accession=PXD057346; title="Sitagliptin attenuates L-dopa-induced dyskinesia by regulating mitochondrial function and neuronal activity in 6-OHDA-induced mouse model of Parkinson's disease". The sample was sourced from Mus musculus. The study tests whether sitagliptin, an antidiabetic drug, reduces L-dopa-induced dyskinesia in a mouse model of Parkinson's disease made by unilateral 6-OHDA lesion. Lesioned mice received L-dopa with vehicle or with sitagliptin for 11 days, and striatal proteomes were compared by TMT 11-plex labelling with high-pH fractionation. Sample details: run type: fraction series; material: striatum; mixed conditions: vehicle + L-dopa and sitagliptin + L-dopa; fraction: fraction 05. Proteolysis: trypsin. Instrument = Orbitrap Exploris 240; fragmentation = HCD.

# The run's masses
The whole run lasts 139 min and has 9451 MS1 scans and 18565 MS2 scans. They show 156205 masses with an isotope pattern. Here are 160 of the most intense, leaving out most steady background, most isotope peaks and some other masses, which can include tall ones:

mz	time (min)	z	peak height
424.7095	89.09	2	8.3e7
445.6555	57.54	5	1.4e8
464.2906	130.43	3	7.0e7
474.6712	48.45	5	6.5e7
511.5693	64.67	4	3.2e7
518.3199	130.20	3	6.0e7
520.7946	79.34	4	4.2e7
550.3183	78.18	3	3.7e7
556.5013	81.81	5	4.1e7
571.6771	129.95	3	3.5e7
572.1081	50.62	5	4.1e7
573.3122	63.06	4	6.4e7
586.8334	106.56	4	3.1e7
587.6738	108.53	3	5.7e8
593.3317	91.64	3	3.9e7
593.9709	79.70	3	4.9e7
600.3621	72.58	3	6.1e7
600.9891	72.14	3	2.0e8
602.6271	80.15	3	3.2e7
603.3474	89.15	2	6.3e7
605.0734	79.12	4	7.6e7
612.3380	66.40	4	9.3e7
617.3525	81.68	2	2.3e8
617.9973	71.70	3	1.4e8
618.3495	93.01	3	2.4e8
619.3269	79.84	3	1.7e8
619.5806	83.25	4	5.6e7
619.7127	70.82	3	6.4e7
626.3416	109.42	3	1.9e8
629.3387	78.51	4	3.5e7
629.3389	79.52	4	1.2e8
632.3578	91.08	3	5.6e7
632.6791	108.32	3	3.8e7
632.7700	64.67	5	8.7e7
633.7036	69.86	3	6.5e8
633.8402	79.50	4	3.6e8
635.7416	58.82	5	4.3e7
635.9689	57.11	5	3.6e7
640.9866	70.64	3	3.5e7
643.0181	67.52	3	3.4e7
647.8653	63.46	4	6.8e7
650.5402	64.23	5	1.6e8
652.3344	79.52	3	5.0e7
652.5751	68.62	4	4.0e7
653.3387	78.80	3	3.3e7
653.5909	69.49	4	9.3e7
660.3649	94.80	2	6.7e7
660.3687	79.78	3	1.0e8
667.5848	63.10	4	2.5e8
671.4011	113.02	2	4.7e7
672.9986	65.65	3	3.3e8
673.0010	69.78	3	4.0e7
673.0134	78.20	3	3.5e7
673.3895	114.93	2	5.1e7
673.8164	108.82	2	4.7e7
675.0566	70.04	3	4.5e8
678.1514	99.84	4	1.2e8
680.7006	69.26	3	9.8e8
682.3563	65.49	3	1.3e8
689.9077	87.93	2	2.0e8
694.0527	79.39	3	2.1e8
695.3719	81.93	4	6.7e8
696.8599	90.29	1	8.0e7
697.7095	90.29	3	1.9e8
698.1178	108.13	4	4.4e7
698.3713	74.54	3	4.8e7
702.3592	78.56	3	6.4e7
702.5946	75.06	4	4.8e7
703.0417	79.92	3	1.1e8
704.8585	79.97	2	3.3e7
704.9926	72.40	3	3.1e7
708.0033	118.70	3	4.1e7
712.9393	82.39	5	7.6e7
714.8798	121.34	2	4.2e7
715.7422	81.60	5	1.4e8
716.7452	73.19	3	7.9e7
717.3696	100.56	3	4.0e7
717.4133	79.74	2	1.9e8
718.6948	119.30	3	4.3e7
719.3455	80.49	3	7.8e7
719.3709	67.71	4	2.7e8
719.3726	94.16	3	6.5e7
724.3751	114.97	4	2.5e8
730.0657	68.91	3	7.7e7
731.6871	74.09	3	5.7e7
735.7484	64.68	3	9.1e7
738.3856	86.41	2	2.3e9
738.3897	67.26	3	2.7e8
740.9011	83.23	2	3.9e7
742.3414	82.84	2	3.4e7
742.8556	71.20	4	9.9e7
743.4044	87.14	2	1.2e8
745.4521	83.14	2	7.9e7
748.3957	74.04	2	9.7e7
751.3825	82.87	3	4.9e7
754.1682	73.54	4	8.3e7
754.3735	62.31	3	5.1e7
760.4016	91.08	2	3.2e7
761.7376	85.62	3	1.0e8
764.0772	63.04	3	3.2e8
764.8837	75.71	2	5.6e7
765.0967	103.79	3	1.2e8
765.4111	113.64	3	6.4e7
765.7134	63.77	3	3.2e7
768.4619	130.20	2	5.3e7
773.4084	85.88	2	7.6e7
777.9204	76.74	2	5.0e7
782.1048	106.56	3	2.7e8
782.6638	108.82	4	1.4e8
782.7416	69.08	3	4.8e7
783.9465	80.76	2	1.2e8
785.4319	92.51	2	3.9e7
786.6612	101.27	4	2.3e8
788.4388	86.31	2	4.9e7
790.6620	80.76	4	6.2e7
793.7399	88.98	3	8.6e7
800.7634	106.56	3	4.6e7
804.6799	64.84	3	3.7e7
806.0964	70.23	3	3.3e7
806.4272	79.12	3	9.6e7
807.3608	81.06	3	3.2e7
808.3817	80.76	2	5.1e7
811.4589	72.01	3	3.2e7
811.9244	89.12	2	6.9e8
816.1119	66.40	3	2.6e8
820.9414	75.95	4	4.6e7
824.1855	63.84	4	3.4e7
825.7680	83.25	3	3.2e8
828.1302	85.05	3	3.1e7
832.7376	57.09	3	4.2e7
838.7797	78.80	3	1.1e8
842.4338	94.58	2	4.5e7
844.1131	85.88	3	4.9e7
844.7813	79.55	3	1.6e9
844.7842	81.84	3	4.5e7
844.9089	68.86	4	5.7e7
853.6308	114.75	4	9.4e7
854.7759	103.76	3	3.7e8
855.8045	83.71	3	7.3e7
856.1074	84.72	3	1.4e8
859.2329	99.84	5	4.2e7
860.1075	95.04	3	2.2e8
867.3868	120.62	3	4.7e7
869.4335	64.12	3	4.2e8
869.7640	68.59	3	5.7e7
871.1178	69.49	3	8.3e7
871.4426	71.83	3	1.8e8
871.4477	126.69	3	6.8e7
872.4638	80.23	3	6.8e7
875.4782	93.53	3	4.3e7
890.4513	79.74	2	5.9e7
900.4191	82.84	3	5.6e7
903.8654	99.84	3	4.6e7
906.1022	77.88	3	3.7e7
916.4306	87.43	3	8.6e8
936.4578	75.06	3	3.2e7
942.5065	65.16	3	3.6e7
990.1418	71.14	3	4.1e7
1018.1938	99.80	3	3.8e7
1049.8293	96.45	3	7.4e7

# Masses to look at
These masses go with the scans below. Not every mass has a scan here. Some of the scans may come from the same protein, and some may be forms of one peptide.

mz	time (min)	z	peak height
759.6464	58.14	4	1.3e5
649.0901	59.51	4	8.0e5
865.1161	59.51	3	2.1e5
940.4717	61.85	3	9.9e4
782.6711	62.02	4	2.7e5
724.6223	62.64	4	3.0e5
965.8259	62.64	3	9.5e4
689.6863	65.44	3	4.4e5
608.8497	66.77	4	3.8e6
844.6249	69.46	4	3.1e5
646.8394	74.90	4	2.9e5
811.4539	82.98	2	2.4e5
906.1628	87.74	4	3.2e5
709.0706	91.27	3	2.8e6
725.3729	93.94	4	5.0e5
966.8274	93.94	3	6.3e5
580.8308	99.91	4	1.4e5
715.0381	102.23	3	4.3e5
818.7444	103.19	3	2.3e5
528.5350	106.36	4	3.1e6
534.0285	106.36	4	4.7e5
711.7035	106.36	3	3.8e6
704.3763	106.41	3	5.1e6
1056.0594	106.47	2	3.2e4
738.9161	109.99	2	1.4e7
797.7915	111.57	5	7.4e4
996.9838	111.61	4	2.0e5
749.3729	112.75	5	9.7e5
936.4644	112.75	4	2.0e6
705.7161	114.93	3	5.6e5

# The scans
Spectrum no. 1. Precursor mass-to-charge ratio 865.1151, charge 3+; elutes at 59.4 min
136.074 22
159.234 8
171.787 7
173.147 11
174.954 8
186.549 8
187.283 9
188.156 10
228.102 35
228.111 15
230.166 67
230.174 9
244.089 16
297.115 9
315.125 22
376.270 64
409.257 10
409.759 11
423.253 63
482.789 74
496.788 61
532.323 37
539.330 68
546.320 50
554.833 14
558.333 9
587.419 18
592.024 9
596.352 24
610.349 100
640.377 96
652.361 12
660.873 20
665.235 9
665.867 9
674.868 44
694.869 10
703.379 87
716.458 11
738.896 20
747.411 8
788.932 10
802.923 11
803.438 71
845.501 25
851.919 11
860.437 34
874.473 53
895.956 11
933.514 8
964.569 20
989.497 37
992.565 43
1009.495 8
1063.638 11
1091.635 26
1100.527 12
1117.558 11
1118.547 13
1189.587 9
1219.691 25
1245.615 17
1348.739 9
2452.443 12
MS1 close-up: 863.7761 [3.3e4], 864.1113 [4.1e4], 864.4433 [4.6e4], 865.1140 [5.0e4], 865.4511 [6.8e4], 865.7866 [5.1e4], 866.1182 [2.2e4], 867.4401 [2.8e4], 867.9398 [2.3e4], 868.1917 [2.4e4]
Best hit: (+229.16)-K(+229.16)EEFVQEGAQDAYTYK(+229.16) (prob. 0.99)
Source protein: Vesicular glutamate transporter 2 (Slc17a6, Q8BLE7)
Marked peaks:
376.270	y1
539.330	y2
640.377	y3
803.438	y4
874.473	y5
989.497	y6
1117.558	y7
1245.615	y9
587.419	b1
716.458	b2
845.501	b3
423.253	b3++
992.565	b4
496.788	b4++
1091.635	b5
546.320	b5++
1219.691	b6
610.349	b6++
1348.739	b7
674.868	b7++
703.379	b8++
738.896	b9++
802.923	b10++
860.437	b11++
895.956	b12++
1100.527	y7-NH3
665.867	b7-H2O++
694.869	b8-NH3++
851.919	b11-NH3++
964.569	a4
1063.638	a5
244.089	int QD
297.115	int QEG-H2O
315.125	int QEG
136.074	Y immonium
230.166	cleaved tag

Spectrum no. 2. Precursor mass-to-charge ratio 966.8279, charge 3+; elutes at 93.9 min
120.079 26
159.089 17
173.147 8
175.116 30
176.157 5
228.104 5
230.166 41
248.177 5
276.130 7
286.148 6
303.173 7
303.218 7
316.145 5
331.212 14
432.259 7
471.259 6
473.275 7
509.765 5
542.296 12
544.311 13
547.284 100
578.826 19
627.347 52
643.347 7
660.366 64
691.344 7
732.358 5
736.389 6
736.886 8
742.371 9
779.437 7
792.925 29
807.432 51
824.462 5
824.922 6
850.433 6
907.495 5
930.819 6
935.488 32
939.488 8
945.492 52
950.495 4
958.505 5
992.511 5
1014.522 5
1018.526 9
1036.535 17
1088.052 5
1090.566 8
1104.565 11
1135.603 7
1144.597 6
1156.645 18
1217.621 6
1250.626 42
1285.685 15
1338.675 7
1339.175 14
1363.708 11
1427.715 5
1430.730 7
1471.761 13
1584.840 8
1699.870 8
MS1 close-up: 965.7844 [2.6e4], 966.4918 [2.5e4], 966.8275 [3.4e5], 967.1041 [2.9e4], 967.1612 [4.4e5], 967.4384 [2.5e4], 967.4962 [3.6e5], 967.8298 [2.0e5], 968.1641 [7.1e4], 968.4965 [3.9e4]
Best hit: (+229.16)-TTDIFQTVDLWEGK(+229.16)DM(+15.99)AAVQR (prob. 0.99)
Source protein: Transgelin-3 (Tagln3, Q9R1Q8)
Marked peaks:
175.116	y1
303.173	y2
473.275	y4
544.311	y5
691.344	y6
824.922	y12++
331.212	b1
432.259	b2
547.284	b3
660.366	b4
807.432	b5
935.488	b6
1036.535	b7
1135.603	b8
1250.626	b9
1363.708	b10
1104.565	b15++
286.148	y2-NH3
627.347	y6-CH4SO
742.371	y7-CH4SO
1156.645	y9-CH4SO
1285.685	y10-CH4SO
1471.761	y11-CH4SO
1584.840	y12-CH4SO
792.925	y12-CH4SO++
1699.870	y13-CH4SO
1018.526	b7-H2O
303.218	a1
779.437	a5
907.495	a6
945.492	prec-CH4SO+++
276.130	int FQ
316.145	int TVD
120.079	F immonium
159.089	W immonium
230.166	cleaved tag

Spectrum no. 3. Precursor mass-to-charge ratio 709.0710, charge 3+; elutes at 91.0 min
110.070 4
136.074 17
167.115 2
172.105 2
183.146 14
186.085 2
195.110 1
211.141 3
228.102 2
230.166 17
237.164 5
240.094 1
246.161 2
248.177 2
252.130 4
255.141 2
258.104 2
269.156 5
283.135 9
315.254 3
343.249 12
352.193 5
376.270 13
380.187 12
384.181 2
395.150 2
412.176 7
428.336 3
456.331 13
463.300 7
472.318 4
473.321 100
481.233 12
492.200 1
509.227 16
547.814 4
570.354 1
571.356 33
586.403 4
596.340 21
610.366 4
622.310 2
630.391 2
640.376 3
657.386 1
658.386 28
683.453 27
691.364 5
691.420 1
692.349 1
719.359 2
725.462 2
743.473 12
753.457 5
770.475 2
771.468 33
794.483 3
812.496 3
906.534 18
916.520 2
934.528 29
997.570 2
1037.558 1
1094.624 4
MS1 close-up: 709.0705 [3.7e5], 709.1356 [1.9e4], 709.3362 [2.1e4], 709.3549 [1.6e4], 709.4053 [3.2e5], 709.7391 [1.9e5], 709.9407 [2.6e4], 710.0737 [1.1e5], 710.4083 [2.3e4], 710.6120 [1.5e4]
Best hit: (+229.16)-LIN(+0.98)SLYPPGQEPIPK(+229.16) (prob. 0.99)
Source protein: Transgelin-3 (Tagln3, Q9R1Q8)
Marked peaks:
376.270	y1
473.321	y2
237.164	y2++
586.403	y3
683.453	y4
812.496	y5
997.570	y7
1094.624	y8
547.814	y8++
596.340	y9++
343.249	b1
456.331	b2
571.356	b3
658.386	b4
771.468	b5
934.528	b6
794.483	y5-H2O
640.376	b4-H2O
753.457	b5-H2O
916.520	b6-H2O
315.254	a1
428.336	a2
630.391	a4
743.473	a5
906.534	a6
167.115	int PP-CO
183.146	int PI-CO
186.085	int GQ
195.110	int PP
211.141	int PI
240.094	int QE-H2O
252.130	int PPG
258.104	int QE
283.135	int PGQ
380.187	int PPGQ
412.176	int PGQE
509.227	int PPGQE
622.310	int PGQEPI
136.074	Y immonium
230.166	cleaved tag

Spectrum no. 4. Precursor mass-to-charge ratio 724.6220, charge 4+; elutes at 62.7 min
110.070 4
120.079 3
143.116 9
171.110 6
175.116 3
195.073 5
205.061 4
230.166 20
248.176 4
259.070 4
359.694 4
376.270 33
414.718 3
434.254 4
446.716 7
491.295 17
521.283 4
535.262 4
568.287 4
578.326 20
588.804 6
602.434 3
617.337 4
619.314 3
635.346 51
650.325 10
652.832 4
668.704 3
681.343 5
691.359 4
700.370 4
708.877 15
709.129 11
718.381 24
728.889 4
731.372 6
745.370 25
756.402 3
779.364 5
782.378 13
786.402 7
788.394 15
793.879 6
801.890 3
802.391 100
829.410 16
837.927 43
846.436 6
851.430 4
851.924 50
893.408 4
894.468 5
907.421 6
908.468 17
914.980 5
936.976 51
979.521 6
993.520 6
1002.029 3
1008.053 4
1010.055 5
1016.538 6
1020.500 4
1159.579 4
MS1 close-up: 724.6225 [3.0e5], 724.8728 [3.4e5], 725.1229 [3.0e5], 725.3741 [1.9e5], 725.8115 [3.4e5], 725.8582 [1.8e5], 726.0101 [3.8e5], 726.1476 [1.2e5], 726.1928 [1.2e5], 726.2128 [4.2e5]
Best hit: (+229.16)-GFSEEQLRQGQNVIGLQM(+15.99)GSN(+0.98)K(+229.16) (prob. 0.99)
Source protein: Transgelin-3 (Tagln3, Q9R1Q8)
Marked peaks:
376.270	y1
491.295	y2
578.326	y3
635.346	y4
782.378	y5
434.254	b2
521.283	b3
650.325	b4
779.364	b5
907.421	b6
1020.500	b7
588.804	b8++
652.832	b9++
681.343	b10++
745.370	b11++
802.391	b12++
851.924	b13++
908.468	b14++
936.976	b15++
993.520	b16++
1159.579	b19++
617.337	y4-H2O
718.381	y5-CH4SO
846.436	y6-CH4SO
893.408	y6-NH3
446.716	y6-H2O++
1016.538	y8-CH4SO
851.430	y14-H2O++
793.879	b12-NH3++
143.116	int IG-CO
171.110	int IG
205.061	int M(+15.99)G
120.079	F immonium
230.166	cleaved tag

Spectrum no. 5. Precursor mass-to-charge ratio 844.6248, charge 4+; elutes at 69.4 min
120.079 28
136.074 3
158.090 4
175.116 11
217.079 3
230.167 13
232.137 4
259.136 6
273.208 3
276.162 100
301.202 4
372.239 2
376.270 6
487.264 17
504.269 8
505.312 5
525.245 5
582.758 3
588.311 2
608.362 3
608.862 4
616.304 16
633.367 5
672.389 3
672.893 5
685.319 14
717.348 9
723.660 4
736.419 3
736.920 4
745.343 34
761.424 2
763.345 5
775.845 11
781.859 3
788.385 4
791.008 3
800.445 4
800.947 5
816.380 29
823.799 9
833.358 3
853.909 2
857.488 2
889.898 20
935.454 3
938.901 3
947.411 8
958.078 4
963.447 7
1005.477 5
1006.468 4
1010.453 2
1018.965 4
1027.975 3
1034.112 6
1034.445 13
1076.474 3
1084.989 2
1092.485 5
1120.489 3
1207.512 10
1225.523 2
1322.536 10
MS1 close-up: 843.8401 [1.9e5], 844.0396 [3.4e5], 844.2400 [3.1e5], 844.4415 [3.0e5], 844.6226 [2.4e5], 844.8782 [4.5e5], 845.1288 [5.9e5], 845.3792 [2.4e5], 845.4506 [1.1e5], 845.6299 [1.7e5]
Best hit: (+229.16)-AADEEAFEDN(+0.98)SEEYIRRDLEGSDIDTR (prob. 0.75); alternatively (+229.16)-AADEEAFEDNSEEYIR(+0.98)RDLEGSDIDTR (prob. 0.05); alternatively (+229.16)-AADEEAFEDNSEEYIRR(+0.98)DLEGSDIDTR (prob. 0.05)
Source protein: Exportin-2 (Cse1l, Q9ERK4)
Marked peaks (best match):
175.116	y1
276.162	y2
504.269	y4
763.345	y7
1005.477	y9
1120.489	y10
685.319	y17+++
1084.989	y18++
723.660	y18+++
301.202	b1
372.239	b2
487.264	b3
616.304	b4
745.343	b5
816.380	b6
963.447	b7
1092.485	b8
1207.512	b9
1322.536	b10
791.008	b18+++
958.078	b23+++
1034.112	b25+++
158.090	y1-NH3
259.136	y2-NH3
1018.965	y17-NH3++
1076.474	y18-NH3++
273.208	a1
588.311	a4
717.348	a5
788.385	a6
935.454	a7
217.079	int SE
120.079	F immonium
136.074	Y immonium
230.167	cleaved tag
1034.445	b25+++ isotope

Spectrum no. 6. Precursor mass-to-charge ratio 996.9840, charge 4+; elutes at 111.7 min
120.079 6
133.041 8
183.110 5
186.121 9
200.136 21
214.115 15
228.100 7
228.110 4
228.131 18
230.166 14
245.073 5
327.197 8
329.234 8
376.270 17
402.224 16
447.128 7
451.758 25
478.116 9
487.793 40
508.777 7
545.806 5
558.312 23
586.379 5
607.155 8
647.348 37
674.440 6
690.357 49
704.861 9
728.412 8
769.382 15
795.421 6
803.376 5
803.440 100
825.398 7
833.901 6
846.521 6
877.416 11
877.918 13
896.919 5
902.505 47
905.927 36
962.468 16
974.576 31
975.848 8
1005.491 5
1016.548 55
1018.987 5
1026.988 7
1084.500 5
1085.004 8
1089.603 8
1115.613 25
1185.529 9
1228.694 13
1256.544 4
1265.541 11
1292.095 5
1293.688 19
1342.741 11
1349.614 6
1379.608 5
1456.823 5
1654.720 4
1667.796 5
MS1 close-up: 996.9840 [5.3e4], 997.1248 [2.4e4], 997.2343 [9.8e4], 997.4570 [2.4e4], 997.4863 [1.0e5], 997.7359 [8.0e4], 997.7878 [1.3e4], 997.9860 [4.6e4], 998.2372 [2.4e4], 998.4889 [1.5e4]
Best hit: (+229.16)-VTEMLVNVLNIC(+57.02)SDDELGSEEDGFDGATAAARK(+229.16) (prob. 0.99)
Source protein: Protein phosphatase 3 catalytic subunit alpha (Ppp3ca, P63328)
Marked peaks:
376.270	y1
674.440	y4
846.521	y6
974.576	y8
487.793	y8++
1089.603	y9
1293.688	y11
647.348	y11++
704.861	y12++
769.382	y13++
833.901	y14++
877.416	y15++
905.927	y16++
962.468	y17++
1026.988	y18++
1084.500	y19++
1185.529	y21++
1265.541	y22++
329.234	b1
690.357	b4
803.440	b5
902.505	b6
1016.548	b7
1115.613	b8
1228.694	b9
1342.741	b10
586.379	y3-NH3
896.919	y16-H2O++
1256.544	y22-H2O++
186.121	int VN-CO
200.136	int LN-CO
214.115	int VN
228.131	int LN
245.073	int DE
327.197	int LVN
447.128	int SDDE
478.116	int C(+57.02)SDD
120.079	F immonium
133.041	C(cam) immonium
230.166	cleaved tag
877.918	y15++ isotope
1085.004	y19++ isotope

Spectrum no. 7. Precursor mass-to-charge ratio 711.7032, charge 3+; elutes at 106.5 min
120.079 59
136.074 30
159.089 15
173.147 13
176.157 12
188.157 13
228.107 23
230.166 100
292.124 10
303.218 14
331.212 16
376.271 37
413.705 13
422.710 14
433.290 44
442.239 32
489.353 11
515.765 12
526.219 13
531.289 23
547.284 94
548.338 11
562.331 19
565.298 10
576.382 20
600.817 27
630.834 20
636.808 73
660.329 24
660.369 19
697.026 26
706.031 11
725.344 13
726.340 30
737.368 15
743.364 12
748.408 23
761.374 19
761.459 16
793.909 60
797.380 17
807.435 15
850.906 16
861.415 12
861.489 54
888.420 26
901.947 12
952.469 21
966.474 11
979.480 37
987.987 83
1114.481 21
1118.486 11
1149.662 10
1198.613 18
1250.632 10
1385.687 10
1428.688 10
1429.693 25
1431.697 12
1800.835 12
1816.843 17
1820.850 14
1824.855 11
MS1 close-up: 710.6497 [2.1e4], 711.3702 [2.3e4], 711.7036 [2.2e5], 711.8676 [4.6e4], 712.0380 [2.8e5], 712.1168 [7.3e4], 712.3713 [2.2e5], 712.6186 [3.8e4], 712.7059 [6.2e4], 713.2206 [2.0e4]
Against scan 2, this peptide measures about 765.37 Da lighter. Shared peaks include scan 2's b1, b3, b4 and b5.
Best hit: (+229.16)-TTDIFQTVDLWEGK(+229.16) + a sodium ion in place of a proton (+21.982 Da) (site open) (prob. 0.90)
Source protein: Transgelin-3 (Tagln3, Q9R1Q8) (or a close relative)
Marked peaks:
376.271	y1
433.290	y2
562.331	y3
748.408	y4
861.489	y5
1198.613	y8
737.368	y10++
793.909	y11++
901.947	y13++
331.212	b1
547.284	b3
660.369	b4
807.435	b5
1385.687	b10
303.218	a1
706.031	prec-NH3+++
120.079	F immonium
159.089	W immonium
230.166	cleaved tag

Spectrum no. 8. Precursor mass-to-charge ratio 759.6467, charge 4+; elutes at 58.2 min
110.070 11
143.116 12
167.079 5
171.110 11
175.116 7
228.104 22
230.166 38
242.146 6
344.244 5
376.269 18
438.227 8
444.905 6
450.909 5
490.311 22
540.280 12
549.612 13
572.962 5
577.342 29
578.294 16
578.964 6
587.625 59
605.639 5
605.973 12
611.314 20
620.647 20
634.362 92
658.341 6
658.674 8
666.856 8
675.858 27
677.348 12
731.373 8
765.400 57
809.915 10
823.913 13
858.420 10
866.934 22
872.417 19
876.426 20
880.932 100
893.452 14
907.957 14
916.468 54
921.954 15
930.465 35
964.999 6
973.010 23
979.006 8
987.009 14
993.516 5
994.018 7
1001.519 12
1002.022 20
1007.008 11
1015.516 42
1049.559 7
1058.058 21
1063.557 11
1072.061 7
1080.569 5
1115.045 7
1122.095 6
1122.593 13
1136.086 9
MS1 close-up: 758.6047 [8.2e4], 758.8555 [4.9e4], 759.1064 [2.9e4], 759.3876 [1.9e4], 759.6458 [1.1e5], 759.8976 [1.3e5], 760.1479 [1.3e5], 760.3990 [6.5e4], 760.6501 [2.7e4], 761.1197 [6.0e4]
Best hit: (+229.16)-RGFSEEQLRQ(+0.98)GQNVIGLQMGSNK(+229.16) (prob. 0.75); alternatively (+229.16)-RGFSEEQ(+0.98)LRQGQNVIGLQMGSNK(+229.16) (prob. 0.10); alternatively (+229.16)-RGFSEEQLRQGQ(+0.98)NVIGLQMGSNK(+229.16) (prob. 0.05)
Source protein: Transgelin-3 (Tagln3, Q9R1Q8)
Marked peaks (best match):
376.269	y1
490.311	y2
577.342	y3
634.362	y4
765.400	y5
893.452	y6
1063.557	y8
666.856	b9++
444.905	b9+++
731.373	b10++
823.913	b12++
549.612	b12+++
880.932	b13++
587.625	b13+++
930.465	b14++
620.647	b14+++
987.009	b15++
658.341	b15+++
1015.516	b16++
677.348	b16+++
1072.061	b17++
1136.086	b18++
876.426	y6-NH3
438.227	y6-H2O++
872.417	b13-NH3++
921.954	b14-NH3++
1007.008	b16-NH3++
143.116	int IG-CO
171.110	int IG
242.146	int QL
230.166	cleaved tag
658.674	b15+++ isotope

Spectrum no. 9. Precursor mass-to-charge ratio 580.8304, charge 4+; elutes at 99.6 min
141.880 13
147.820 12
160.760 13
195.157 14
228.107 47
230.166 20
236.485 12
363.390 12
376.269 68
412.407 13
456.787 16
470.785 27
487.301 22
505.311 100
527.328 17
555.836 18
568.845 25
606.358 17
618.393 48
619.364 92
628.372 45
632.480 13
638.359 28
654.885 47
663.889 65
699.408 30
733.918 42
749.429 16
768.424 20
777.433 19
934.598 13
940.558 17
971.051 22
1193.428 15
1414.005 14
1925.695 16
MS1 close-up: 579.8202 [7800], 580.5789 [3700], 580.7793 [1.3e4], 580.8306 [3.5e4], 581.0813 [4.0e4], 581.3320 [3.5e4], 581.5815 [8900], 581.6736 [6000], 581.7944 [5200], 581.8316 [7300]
Best hit: (+229.16)-VRDGLGILTTAASSMLEK(+229.16) (prob. 0.99)
Source protein: Glutamate receptor ionotropic, NMDA 2A (Grin2a, P35436)
Marked peaks:
376.269	y1
505.311	y2
618.393	y3
749.429	y4
940.558	b7
470.785	b7++
527.328	b8++
628.372	b10++
663.889	b11++
699.408	b12++
487.301	y2-H2O
568.845	b9-H2O++
619.364	b10-H2O++
654.885	b11-H2O++
733.918	b13-H2O++
777.433	b14-H2O++
230.166	cleaved tag

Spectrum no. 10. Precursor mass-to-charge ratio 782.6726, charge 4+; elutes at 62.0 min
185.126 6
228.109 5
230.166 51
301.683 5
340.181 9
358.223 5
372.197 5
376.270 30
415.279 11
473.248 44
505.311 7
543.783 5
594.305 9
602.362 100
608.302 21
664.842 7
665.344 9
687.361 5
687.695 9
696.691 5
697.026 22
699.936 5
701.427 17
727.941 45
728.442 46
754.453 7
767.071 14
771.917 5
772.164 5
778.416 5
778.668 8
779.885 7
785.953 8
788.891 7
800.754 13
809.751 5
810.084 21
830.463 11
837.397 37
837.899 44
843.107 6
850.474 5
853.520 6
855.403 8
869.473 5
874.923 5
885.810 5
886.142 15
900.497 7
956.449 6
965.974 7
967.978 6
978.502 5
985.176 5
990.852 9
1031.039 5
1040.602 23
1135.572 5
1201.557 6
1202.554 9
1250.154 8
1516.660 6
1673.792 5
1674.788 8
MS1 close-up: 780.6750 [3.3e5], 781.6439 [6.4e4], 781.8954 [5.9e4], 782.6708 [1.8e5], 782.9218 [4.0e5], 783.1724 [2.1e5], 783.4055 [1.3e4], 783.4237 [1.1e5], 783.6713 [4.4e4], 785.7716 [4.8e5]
Best hit: (+229.16)-QDNRETIELTEDGK(+229.16)PLEVPEK(+229.16) (prob. 0.99)
Source protein: Vesicular glutamate transporter 2 (Slc17a6, Q8BLE7)
Marked peaks:
376.270	y1
505.311	y2
602.362	y3
301.683	y3++
701.427	y4
830.463	y5
1040.602	y7
727.941	y9++
900.497	y12++
885.810	y19+++
358.223	b1
473.248	b2
372.197	b4++
543.783	b7++
608.302	b8++
664.842	b9++
779.885	b11++
1673.792	b12
837.397	b12++
696.691	b14+++
809.751	b17+++
855.403	b5-NH3
956.449	b6-NH3
778.416	prec-NH3++++
340.181	int PLE
415.279	int GK(+229.16)
665.344	int PLEVPE
230.166	cleaved tag
728.442	y9++ isotope
778.668	prec-NH3++++ isotope
837.899	b12++ isotope
886.142	y19+++ isotope
1674.788	b12 isotope

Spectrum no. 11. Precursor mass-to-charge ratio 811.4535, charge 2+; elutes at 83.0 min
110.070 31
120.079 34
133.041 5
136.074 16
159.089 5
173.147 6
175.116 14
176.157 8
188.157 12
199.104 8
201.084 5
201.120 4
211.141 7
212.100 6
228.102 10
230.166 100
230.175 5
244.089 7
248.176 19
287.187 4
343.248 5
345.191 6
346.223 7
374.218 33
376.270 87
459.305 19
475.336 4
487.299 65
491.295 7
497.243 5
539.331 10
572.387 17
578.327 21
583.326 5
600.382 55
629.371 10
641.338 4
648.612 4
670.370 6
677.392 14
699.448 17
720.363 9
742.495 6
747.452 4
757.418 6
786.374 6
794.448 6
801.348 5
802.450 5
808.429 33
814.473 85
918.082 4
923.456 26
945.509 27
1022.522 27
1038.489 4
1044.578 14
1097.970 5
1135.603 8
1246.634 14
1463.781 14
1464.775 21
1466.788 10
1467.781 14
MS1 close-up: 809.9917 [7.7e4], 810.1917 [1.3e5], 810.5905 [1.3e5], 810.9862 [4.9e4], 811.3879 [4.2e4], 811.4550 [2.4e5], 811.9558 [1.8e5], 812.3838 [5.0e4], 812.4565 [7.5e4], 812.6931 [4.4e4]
Best hit: (+229.16)-GSLIVDMVSDK(+229.16) (prob. 0.99)
Source protein: Glutamate receptor ionotropic, NMDA 2A (Grin2a, P35436)
Marked peaks:
376.270	y1
491.295	y2
578.327	y3
677.392	y4
808.429	y5
923.456	y6
1022.522	y7
1135.603	y8
287.187	b1
374.218	b2
487.299	b3
600.382	b4
699.448	b5
814.473	b6
945.509	b7
1044.578	b8
1246.634	b10
346.223	a2
459.305	a3
572.387	a4
802.450	prec-H2O++
201.120	int SL
230.166	cleaved tag

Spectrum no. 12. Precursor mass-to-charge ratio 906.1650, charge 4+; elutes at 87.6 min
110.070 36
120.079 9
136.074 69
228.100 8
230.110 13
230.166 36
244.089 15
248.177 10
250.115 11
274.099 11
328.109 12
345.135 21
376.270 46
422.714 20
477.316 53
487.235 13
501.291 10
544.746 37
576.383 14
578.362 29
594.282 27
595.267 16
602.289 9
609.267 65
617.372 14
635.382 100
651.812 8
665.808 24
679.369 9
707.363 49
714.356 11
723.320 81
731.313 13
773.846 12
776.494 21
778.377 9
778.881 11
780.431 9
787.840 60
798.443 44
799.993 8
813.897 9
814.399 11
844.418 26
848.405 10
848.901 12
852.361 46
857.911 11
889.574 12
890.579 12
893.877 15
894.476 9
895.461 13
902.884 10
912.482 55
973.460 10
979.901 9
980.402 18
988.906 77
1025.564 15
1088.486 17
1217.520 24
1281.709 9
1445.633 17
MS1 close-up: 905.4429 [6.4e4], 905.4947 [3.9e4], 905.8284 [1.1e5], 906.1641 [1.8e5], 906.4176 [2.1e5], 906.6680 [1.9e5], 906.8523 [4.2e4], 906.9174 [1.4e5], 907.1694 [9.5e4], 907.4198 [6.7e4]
Best hit: (+229.16)-C(+57.02)GFIHEDELDEETGDITQN(+0.98)YINYGTTK(+229.16) (prob. 0.60); alternatively (+229.16)-C(+57.02)GFIHEDELDEETGDITQ(+0.98)NYINYGTTK(+229.16) (prob. 0.20); alternatively (+229.16)-C(+57.02)GFIHEDELDEETGDITQNYINYGTTK(+229.16) at M+1 (prob. 0.10)
Source protein: Vesicular glutamate transporter 2 (Slc17a6, Q8BLE7)
Marked peaks (best match):
376.270	y1
477.316	y2
578.362	y3
635.382	y4
798.443	y5
912.482	y6
1025.564	y7
594.282	b3
707.363	b4
844.418	b5
422.714	b5++
973.460	b6
487.235	b6++
1088.486	b7
544.746	b7++
609.267	b8++
665.808	b9++
1445.633	b10
723.320	b10++
787.840	b11++
852.361	b12++
902.884	b13++
988.906	b15++
1217.520	b19++
617.372	y4-H2O
780.431	y5-H2O
894.476	y6-H2O
895.461	y6-NH3
893.877	b13-H2O++
979.901	b15-H2O++
679.369	a4
230.110	int TQ
244.089	int QN(+0.98)
274.099	int TGD
345.135	int TQN(+0.98)
110.070	H immonium
120.079	F immonium
136.074	Y immonium
230.166	cleaved tag
980.402	b15-H2O++ isotope

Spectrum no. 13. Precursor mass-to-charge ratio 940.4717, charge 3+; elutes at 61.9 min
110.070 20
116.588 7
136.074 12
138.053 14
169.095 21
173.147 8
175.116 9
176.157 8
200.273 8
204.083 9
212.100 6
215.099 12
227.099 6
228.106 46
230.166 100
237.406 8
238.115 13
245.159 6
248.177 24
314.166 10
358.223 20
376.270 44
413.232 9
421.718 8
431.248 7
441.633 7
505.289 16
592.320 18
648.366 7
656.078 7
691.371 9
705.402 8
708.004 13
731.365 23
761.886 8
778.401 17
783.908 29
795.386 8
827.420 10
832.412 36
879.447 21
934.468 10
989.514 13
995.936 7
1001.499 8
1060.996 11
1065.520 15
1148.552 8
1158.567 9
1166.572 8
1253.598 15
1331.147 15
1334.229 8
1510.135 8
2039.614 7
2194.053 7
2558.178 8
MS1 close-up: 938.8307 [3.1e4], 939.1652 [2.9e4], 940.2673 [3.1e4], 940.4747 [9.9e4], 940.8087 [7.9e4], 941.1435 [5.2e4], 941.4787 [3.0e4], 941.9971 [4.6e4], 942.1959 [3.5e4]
Best hit: (+229.16)-QFSITC(+57.02)K(+229.16)QDSTWTSAEDK(+229.16) (prob. 0.99)
Source protein: Complement component receptor 1-like protein (Cr1l, Q64735)
Marked peaks:
376.270	y1
691.371	y4
778.401	y5
879.447	y6
1065.520	y7
1166.572	y8
1253.598	y9
358.223	b1
505.289	b2
592.320	b3
705.402	b4
783.908	b9++
827.420	b10++
1148.552	y8-H2O
934.468	prec-H2O+++
230.166	cleaved tag

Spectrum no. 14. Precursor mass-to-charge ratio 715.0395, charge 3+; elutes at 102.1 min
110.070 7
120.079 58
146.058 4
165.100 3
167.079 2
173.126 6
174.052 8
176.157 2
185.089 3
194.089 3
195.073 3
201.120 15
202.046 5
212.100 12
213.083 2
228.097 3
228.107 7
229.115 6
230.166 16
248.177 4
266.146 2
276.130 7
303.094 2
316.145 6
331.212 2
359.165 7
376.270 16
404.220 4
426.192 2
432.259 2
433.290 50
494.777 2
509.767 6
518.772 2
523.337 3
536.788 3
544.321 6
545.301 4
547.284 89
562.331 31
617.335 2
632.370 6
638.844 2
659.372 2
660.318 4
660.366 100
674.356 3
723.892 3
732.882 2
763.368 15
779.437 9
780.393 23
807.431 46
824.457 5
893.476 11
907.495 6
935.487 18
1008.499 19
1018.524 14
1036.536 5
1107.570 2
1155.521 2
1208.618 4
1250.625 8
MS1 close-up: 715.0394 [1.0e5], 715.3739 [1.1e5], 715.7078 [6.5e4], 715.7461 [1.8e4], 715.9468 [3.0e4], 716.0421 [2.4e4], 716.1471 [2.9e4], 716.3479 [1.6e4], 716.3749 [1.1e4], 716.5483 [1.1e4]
Against scan 7, the neutral mass is about 10.01 Da heavier. The peaks in common include scan 7's b1, b3, b4, b5, y1, y2 and y3. Moved by the same mass: that scan's y8 to 1208.618.
Best hit: (+229.16)-TTDIFQTVDLW(+31.99)EGK(+229.16) (prob. 0.90)
Source protein: Transgelin-3 (Tagln3, Q9R1Q8) (or a close relative)
Marked peaks:
376.270	y1
433.290	y2
562.331	y3
780.393	y4
893.476	y5
1008.499	y6
1107.570	y7
1208.618	y8
331.212	b1
432.259	b2
547.284	b3
660.366	b4
807.431	b5
935.487	b6
1036.536	b7
1250.625	b9
544.321	y3-H2O
545.301	y3-NH3
763.368	y4-NH3
1018.524	b7-H2O
632.370	a4
779.437	a5
907.495	a6
173.126	int TV-CO
201.120	int TV
229.115	int DI
276.130	int FQ
316.145	int TVD
120.079	F immonium
230.166	cleaved tag

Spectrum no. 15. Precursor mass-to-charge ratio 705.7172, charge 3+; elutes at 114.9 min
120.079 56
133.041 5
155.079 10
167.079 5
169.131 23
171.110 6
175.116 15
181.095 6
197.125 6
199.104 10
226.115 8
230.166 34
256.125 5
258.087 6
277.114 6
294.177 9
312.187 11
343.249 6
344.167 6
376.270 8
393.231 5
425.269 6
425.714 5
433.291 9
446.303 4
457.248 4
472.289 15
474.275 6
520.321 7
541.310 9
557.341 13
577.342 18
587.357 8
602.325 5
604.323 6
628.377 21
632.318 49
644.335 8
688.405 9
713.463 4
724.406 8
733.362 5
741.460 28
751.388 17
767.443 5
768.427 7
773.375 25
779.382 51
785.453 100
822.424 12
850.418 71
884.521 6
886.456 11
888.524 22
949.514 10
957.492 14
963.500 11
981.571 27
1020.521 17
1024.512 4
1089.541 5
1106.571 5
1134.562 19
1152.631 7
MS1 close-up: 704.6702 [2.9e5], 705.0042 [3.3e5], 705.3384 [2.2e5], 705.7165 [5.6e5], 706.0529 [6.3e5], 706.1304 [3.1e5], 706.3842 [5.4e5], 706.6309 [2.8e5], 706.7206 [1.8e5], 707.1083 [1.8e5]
Best hit: (+229.16)-LEC(+57.02)FALGNPVPTILWR (prob. 0.99)
Source protein: Contactin-4 (Cntn4, Q69Z26)
Marked peaks:
175.116	y1
474.275	y3
587.357	y4
688.405	y5
785.453	y6
393.231	y6++
884.521	y7
981.571	y8
1152.631	y10
822.424	y14++
343.249	b1
472.289	b2
632.318	b3
779.382	b4
850.418	b5
963.500	b6
1020.521	b7
1134.562	b8
344.167	y2-NH3
457.248	y3-NH3
767.443	y6-H2O
768.427	y6-NH3
604.323	a3
751.388	a4
1106.571	a8
169.131	int PV-CO
171.110	int LG
181.095	int PT-H2O
197.125	int PV
199.104	int PT
294.177	int PVP
312.187	int PTI
425.269	int PTIL
120.079	F immonium
133.041	C(cam) immonium
230.166	cleaved tag

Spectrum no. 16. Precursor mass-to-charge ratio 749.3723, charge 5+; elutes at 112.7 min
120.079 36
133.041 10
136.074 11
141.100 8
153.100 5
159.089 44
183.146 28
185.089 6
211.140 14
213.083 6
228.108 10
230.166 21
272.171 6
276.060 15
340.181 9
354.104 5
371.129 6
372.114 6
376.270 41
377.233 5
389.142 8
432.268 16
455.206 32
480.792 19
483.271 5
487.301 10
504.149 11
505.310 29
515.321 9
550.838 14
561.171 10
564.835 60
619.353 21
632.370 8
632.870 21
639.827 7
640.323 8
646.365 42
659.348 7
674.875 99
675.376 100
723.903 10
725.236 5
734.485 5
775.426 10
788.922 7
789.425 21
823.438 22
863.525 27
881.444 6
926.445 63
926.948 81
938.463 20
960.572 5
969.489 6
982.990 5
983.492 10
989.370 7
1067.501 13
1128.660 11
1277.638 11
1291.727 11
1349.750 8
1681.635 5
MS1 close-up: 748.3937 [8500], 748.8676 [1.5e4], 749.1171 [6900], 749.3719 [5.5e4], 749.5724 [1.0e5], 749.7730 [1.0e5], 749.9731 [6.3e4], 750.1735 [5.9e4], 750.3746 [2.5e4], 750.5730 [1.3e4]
Best hit: (+229.16)-FK(+229.16)EPPAYGPMC(+57.02)DILWSDPLEDFGNEK(+229.16) (prob. 0.99)
Source protein: Protein phosphatase 3 catalytic subunit alpha (Ppp3ca, P63328)
Marked peaks:
376.270	y1
505.310	y2
619.353	y3
823.438	y5
938.463	y6
1067.501	y7
1277.638	y9
377.233	b1
734.485	b2
863.525	b3
432.268	b3++
960.572	b4
480.792	b4++
1128.660	b6
564.835	b6++
1291.727	b7
646.365	b7++
674.875	b8++
788.922	b10++
926.445	b12++
982.990	b13++
487.301	y2-H2O
659.348	y4-NH3
183.146	int PL-CO
185.089	int DP-CO
211.140	int PL
213.083	int DP
276.060	int C(+57.02)D
340.181	int PLE
389.142	int C(+57.02)DI
455.206	int DPLE
504.149	int PMC(+57.02)D
120.079	F immonium
133.041	C(cam) immonium
136.074	Y immonium
159.089	W immonium
230.166	cleaved tag
675.376	b8++ isotope
926.948	b12++ isotope
983.492	b13++ isotope

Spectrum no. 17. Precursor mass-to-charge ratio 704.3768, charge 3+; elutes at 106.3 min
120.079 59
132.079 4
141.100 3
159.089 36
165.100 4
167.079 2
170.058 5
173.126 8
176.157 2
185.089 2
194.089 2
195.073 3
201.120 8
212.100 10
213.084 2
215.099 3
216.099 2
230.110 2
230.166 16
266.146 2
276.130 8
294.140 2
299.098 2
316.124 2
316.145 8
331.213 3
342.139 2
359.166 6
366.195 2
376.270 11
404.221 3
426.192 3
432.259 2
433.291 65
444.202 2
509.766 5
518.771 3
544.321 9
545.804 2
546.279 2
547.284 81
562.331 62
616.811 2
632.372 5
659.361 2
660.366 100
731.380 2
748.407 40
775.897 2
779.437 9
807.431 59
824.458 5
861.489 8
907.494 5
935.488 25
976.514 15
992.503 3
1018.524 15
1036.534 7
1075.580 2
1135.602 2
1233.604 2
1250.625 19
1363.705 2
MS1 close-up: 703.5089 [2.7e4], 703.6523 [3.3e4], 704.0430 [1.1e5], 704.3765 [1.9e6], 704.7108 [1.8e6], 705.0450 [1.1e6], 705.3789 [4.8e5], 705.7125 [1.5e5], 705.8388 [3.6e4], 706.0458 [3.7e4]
Against scan 7, the neutral mass is about 21.98 Da lighter. The peaks in common include that scan's b3, b4, b5, y1, y2, y3, y4 and y5. Shifted by that mass: scan 7's b10 to 1363.705.
Best hit: (+229.16)-TTDIFQTVDLWEGK(+229.16) (prob. 0.99)
Source protein: Transgelin-3 (Tagln3, Q9R1Q8) (or a close relative)
Marked peaks:
376.270	y1
433.291	y2
562.331	y3
748.407	y4
861.489	y5
976.514	y6
1075.580	y7
331.213	b1
432.259	b2
547.284	b3
660.366	b4
807.431	b5
935.488	b6
1036.534	b7
1135.602	b8
1250.625	b9
1363.705	b10
544.321	y3-H2O
731.380	y4-NH3
366.195	y4-NH3++
1018.524	b7-H2O
1233.604	b9-NH3
632.372	a4
779.437	a5
907.494	a6
173.126	int TV-CO
201.120	int TV
212.100	int QT-H2O
215.099	int VD
230.110	int QT
276.130	int FQ
316.124	int WE
316.145	int TVD
444.202	int QTVD
120.079	F immonium
159.089	W immonium
230.166	cleaved tag

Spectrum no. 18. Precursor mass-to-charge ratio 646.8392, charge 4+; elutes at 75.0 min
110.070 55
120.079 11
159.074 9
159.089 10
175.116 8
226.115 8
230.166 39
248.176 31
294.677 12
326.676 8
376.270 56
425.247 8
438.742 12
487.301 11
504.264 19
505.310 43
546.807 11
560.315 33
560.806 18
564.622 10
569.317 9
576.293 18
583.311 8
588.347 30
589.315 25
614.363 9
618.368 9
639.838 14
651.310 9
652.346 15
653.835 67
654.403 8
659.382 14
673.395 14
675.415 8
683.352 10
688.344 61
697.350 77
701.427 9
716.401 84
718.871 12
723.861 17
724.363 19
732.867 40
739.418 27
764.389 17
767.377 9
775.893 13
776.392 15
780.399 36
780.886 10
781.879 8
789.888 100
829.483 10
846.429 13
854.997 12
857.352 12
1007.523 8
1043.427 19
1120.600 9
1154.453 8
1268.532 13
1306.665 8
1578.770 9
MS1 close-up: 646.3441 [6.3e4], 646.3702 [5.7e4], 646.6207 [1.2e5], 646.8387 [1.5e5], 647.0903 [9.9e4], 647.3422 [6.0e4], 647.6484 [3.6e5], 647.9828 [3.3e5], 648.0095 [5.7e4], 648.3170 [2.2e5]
Best hit: (+229.16)-RYIEESIGESANLLGAM(+15.99)EK(+229.16) (prob. 0.99)
Source protein: Vesicular glutamate transporter 2 (Slc17a6, Q8BLE7)
Marked peaks:
376.270	y1
505.310	y2
652.346	y3
326.676	y3++
780.399	y5
639.838	y10++
1007.523	b6
504.264	b6++
1120.600	b7
560.806	b7++
589.315	b8++
1306.665	b9
653.835	b9++
697.350	b10++
732.867	b11++
1578.770	b12
789.888	b12++
846.429	b13++
487.301	y2-H2O
588.347	y3-CH4SO
294.677	y3-CH4SO++
659.382	y4-CH4SO
716.401	y5-CH4SO
829.483	y6-CH4SO
688.344	b10-H2O++
723.861	b11-H2O++
780.886	b12-H2O++
159.074	int SA
230.166	cleaved tag
724.363	b11-H2O++ isotope

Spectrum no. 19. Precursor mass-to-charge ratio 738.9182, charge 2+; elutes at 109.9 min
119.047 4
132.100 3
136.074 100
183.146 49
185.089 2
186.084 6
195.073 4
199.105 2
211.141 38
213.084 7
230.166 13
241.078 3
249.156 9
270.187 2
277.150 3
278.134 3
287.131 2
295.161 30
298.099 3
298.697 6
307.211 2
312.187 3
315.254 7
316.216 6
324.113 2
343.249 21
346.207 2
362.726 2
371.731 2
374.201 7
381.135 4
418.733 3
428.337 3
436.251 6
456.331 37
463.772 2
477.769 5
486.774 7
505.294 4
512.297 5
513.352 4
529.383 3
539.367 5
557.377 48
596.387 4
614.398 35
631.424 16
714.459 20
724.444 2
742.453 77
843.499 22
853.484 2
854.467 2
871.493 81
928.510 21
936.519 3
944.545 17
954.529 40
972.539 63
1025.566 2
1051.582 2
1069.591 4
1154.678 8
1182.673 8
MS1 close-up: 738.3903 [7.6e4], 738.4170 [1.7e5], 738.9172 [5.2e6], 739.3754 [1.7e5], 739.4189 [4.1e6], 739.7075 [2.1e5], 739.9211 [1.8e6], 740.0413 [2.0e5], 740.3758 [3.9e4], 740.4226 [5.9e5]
Best hit: (+229.16)-LLTGQETPLYI (prob. 0.99)
Source protein: Amyloid-beta A4 precursor protein-binding family A member 2 (Apba2, P98084)
Marked peaks:
132.100	y1
295.161	y2
505.294	y4
343.249	b1
456.331	b2
557.377	b3
614.398	b4
742.453	b5
871.493	b6
972.539	b7
1069.591	b8
1182.673	b9
277.150	y2-H2O
539.367	b3-H2O
596.387	b4-H2O
724.444	b5-H2O
853.484	b6-H2O
854.467	b6-NH3
954.529	b7-H2O
1051.582	b8-H2O
315.254	a1
428.337	a2
529.383	a3
714.459	a5
843.499	a6
944.545	a7
1154.678	a9
183.146	int PL-CO
186.084	int GQ
199.105	int TP
211.141	int PL
287.131	int TGQ
312.187	int TPL
374.201	int PLY
136.074	Y immonium
230.166	cleaved tag

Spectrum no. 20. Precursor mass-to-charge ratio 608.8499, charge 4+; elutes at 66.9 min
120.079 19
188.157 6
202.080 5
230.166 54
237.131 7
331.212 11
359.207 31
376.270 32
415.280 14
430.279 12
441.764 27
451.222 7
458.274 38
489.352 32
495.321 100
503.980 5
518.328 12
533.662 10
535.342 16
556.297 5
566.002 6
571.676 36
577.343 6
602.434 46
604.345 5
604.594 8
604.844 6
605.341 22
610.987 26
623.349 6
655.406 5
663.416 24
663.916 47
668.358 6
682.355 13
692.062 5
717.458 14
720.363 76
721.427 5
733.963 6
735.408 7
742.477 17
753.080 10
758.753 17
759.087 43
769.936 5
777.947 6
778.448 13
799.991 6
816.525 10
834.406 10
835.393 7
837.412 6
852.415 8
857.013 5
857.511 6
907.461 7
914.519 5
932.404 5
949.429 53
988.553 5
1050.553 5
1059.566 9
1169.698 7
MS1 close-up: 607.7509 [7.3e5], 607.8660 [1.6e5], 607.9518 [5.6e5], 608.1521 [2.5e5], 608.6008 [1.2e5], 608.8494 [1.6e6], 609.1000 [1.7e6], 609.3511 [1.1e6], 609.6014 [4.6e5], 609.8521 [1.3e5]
Best hit: (+229.16)-EVFDNDGK(+229.16)PRVDILK(+229.16) (prob. 0.99)
Source protein: Protein phosphatase 3 catalytic subunit alpha (Ppp3ca, P63328)
Marked peaks:
376.270	y1
489.352	y2
602.434	y3
717.458	y4
816.525	y5
535.342	y7++
742.477	y9++
495.321	y9+++
799.991	y10++
533.662	y10+++
857.013	y11++
571.676	y11+++
914.519	y12++
692.062	y14+++
359.207	b1
458.274	b2
605.341	b3
720.363	b4
834.406	b5
949.429	b6
682.355	b8++
610.987	b12+++
733.963	y9-NH3++
932.404	b6-NH3
907.461	b12-NH3++
331.212	a1
430.279	a2
577.343	a3
604.345	prec-H2O++++
604.594	prec-NH3++++
415.280	int GK(+229.16)
120.079	F immonium
230.166	cleaved tag
604.844	prec-NH3++++ isotope
857.511	y11++ isotope

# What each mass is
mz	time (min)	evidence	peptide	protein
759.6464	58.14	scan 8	(+229.16)-RGFSEEQLRQ(+0.98)GQNVIGLQMGSNK(+229.16) (site uncertain)	Tagln3
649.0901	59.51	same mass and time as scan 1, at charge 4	(+229.16)-K(+229.16)EEFVQEGAQDAYTYK(+229.16)	Slc17a6
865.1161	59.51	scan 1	(+229.16)-K(+229.16)EEFVQEGAQDAYTYK(+229.16)	Slc17a6
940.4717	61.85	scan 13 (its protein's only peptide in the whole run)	(+229.16)-QFSITC(+57.02)K(+229.16)QDSTWTSAEDK(+229.16)	Cr1l (rests on one peptide)
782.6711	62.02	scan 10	(+229.16)-QDNRETIELTEDGK(+229.16)PLEVPEK(+229.16)	Slc17a6
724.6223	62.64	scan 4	(+229.16)-GFSEEQLRQGQNVIGLQM(+15.99)GSN(+0.98)K(+229.16)	Tagln3
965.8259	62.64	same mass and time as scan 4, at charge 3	(+229.16)-GFSEEQLRQGQNVIGLQM(+15.99)GSN(+0.98)K(+229.16)	Tagln3
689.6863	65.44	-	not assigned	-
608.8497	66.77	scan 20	(+229.16)-EVFDNDGK(+229.16)PRVDILK(+229.16)	Ppp3ca
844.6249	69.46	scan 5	(+229.16)-AADEEAFEDN(+0.98)SEEYIRRDLEGSDIDTR (site uncertain)	Cse1l
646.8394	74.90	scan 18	(+229.16)-RYIEESIGESANLLGAM(+15.99)EK(+229.16)	Slc17a6
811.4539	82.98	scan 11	(+229.16)-GSLIVDMVSDK(+229.16)	Grin2a
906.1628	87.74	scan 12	(+229.16)-C(+57.02)GFIHEDELDEETGDITQN(+0.98)YINYGTTK(+229.16) (uncertain)	Slc17a6
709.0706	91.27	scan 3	(+229.16)-LIN(+0.98)SLYPPGQEPIPK(+229.16)	Tagln3
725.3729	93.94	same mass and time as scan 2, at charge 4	(+229.16)-TTDIFQTVDLWEGK(+229.16)DM(+15.99)AAVQR	Tagln3
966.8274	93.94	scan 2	(+229.16)-TTDIFQTVDLWEGK(+229.16)DM(+15.99)AAVQR	Tagln3
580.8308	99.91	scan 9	(+229.16)-VRDGLGILTTAASSMLEK(+229.16)	Grin2a
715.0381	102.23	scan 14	(+229.16)-TTDIFQTVDLW(+31.99)EGK(+229.16)	Tagln3 (or a close relative)
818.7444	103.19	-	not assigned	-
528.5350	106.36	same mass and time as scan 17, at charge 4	(+229.16)-TTDIFQTVDLWEGK(+229.16)	Tagln3 (or a close relative)
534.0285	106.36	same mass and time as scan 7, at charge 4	(+229.16)-TTDIFQTVDLWEGK(+229.16) and a sodium ion in place of a proton (+21.982 Da), position not fixed by the fragments	Tagln3 (or a close relative)
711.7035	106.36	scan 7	(+229.16)-TTDIFQTVDLWEGK(+229.16), carrying a sodium ion in place of a proton (+21.982 Da) at an undetermined site	Tagln3 (or a close relative)
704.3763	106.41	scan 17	(+229.16)-TTDIFQTVDLWEGK(+229.16)	Tagln3 (or a close relative)
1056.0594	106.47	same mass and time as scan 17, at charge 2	(+229.16)-TTDIFQTVDLWEGK(+229.16)	Tagln3 (or a close relative)
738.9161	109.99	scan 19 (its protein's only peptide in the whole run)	(+229.16)-LLTGQETPLYI	Apba2 (rests on one peptide)
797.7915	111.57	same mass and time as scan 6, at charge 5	(+229.16)-VTEMLVNVLNIC(+57.02)SDDELGSEEDGFDGATAAARK(+229.16)	Ppp3ca
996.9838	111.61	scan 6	(+229.16)-VTEMLVNVLNIC(+57.02)SDDELGSEEDGFDGATAAARK(+229.16)	Ppp3ca
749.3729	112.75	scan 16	(+229.16)-FK(+229.16)EPPAYGPMC(+57.02)DILWSDPLEDFGNEK(+229.16)	Ppp3ca
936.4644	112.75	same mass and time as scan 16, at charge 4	(+229.16)-FK(+229.16)EPPAYGPMC(+57.02)DILWSDPLEDFGNEK(+229.16)	Ppp3ca
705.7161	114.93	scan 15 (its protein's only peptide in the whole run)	(+229.16)-LEC(+57.02)FALGNPVPTILWR	Cntn4 (rests on one peptide)

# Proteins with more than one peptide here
- Scans 1, 10, 12 and 18: 4 peptides of Vesicular glutamate transporter 2 (Slc17a6, Q8BLE7). These scans cover residues 35-55, 280-298, 516-542 and 561-576 of its 582 residues.
- Scans 2, 3, 4, 7, 8, 14 and 17: 5 peptides of Transgelin-3 (Tagln3, Q9R1Q8). These scans cover residues 65-79, 107-127 and 160-182 of its 199 residues. 1 of the peptides could also come from a close relative.
- Scans 6, 16 and 20: 3 peptides of Protein phosphatase 3 catalytic subunit alpha (Ppp3ca, P63328). These scans cover residues 33-47, 218-243 and 361-393 of its 521 residues.
- Scans 9 and 11: 2 peptides of Glutamate receptor ionotropic, NMDA 2A (Grin2a, P35436). These scans cover residues 292-309 and 928-938 of its 1464 residues.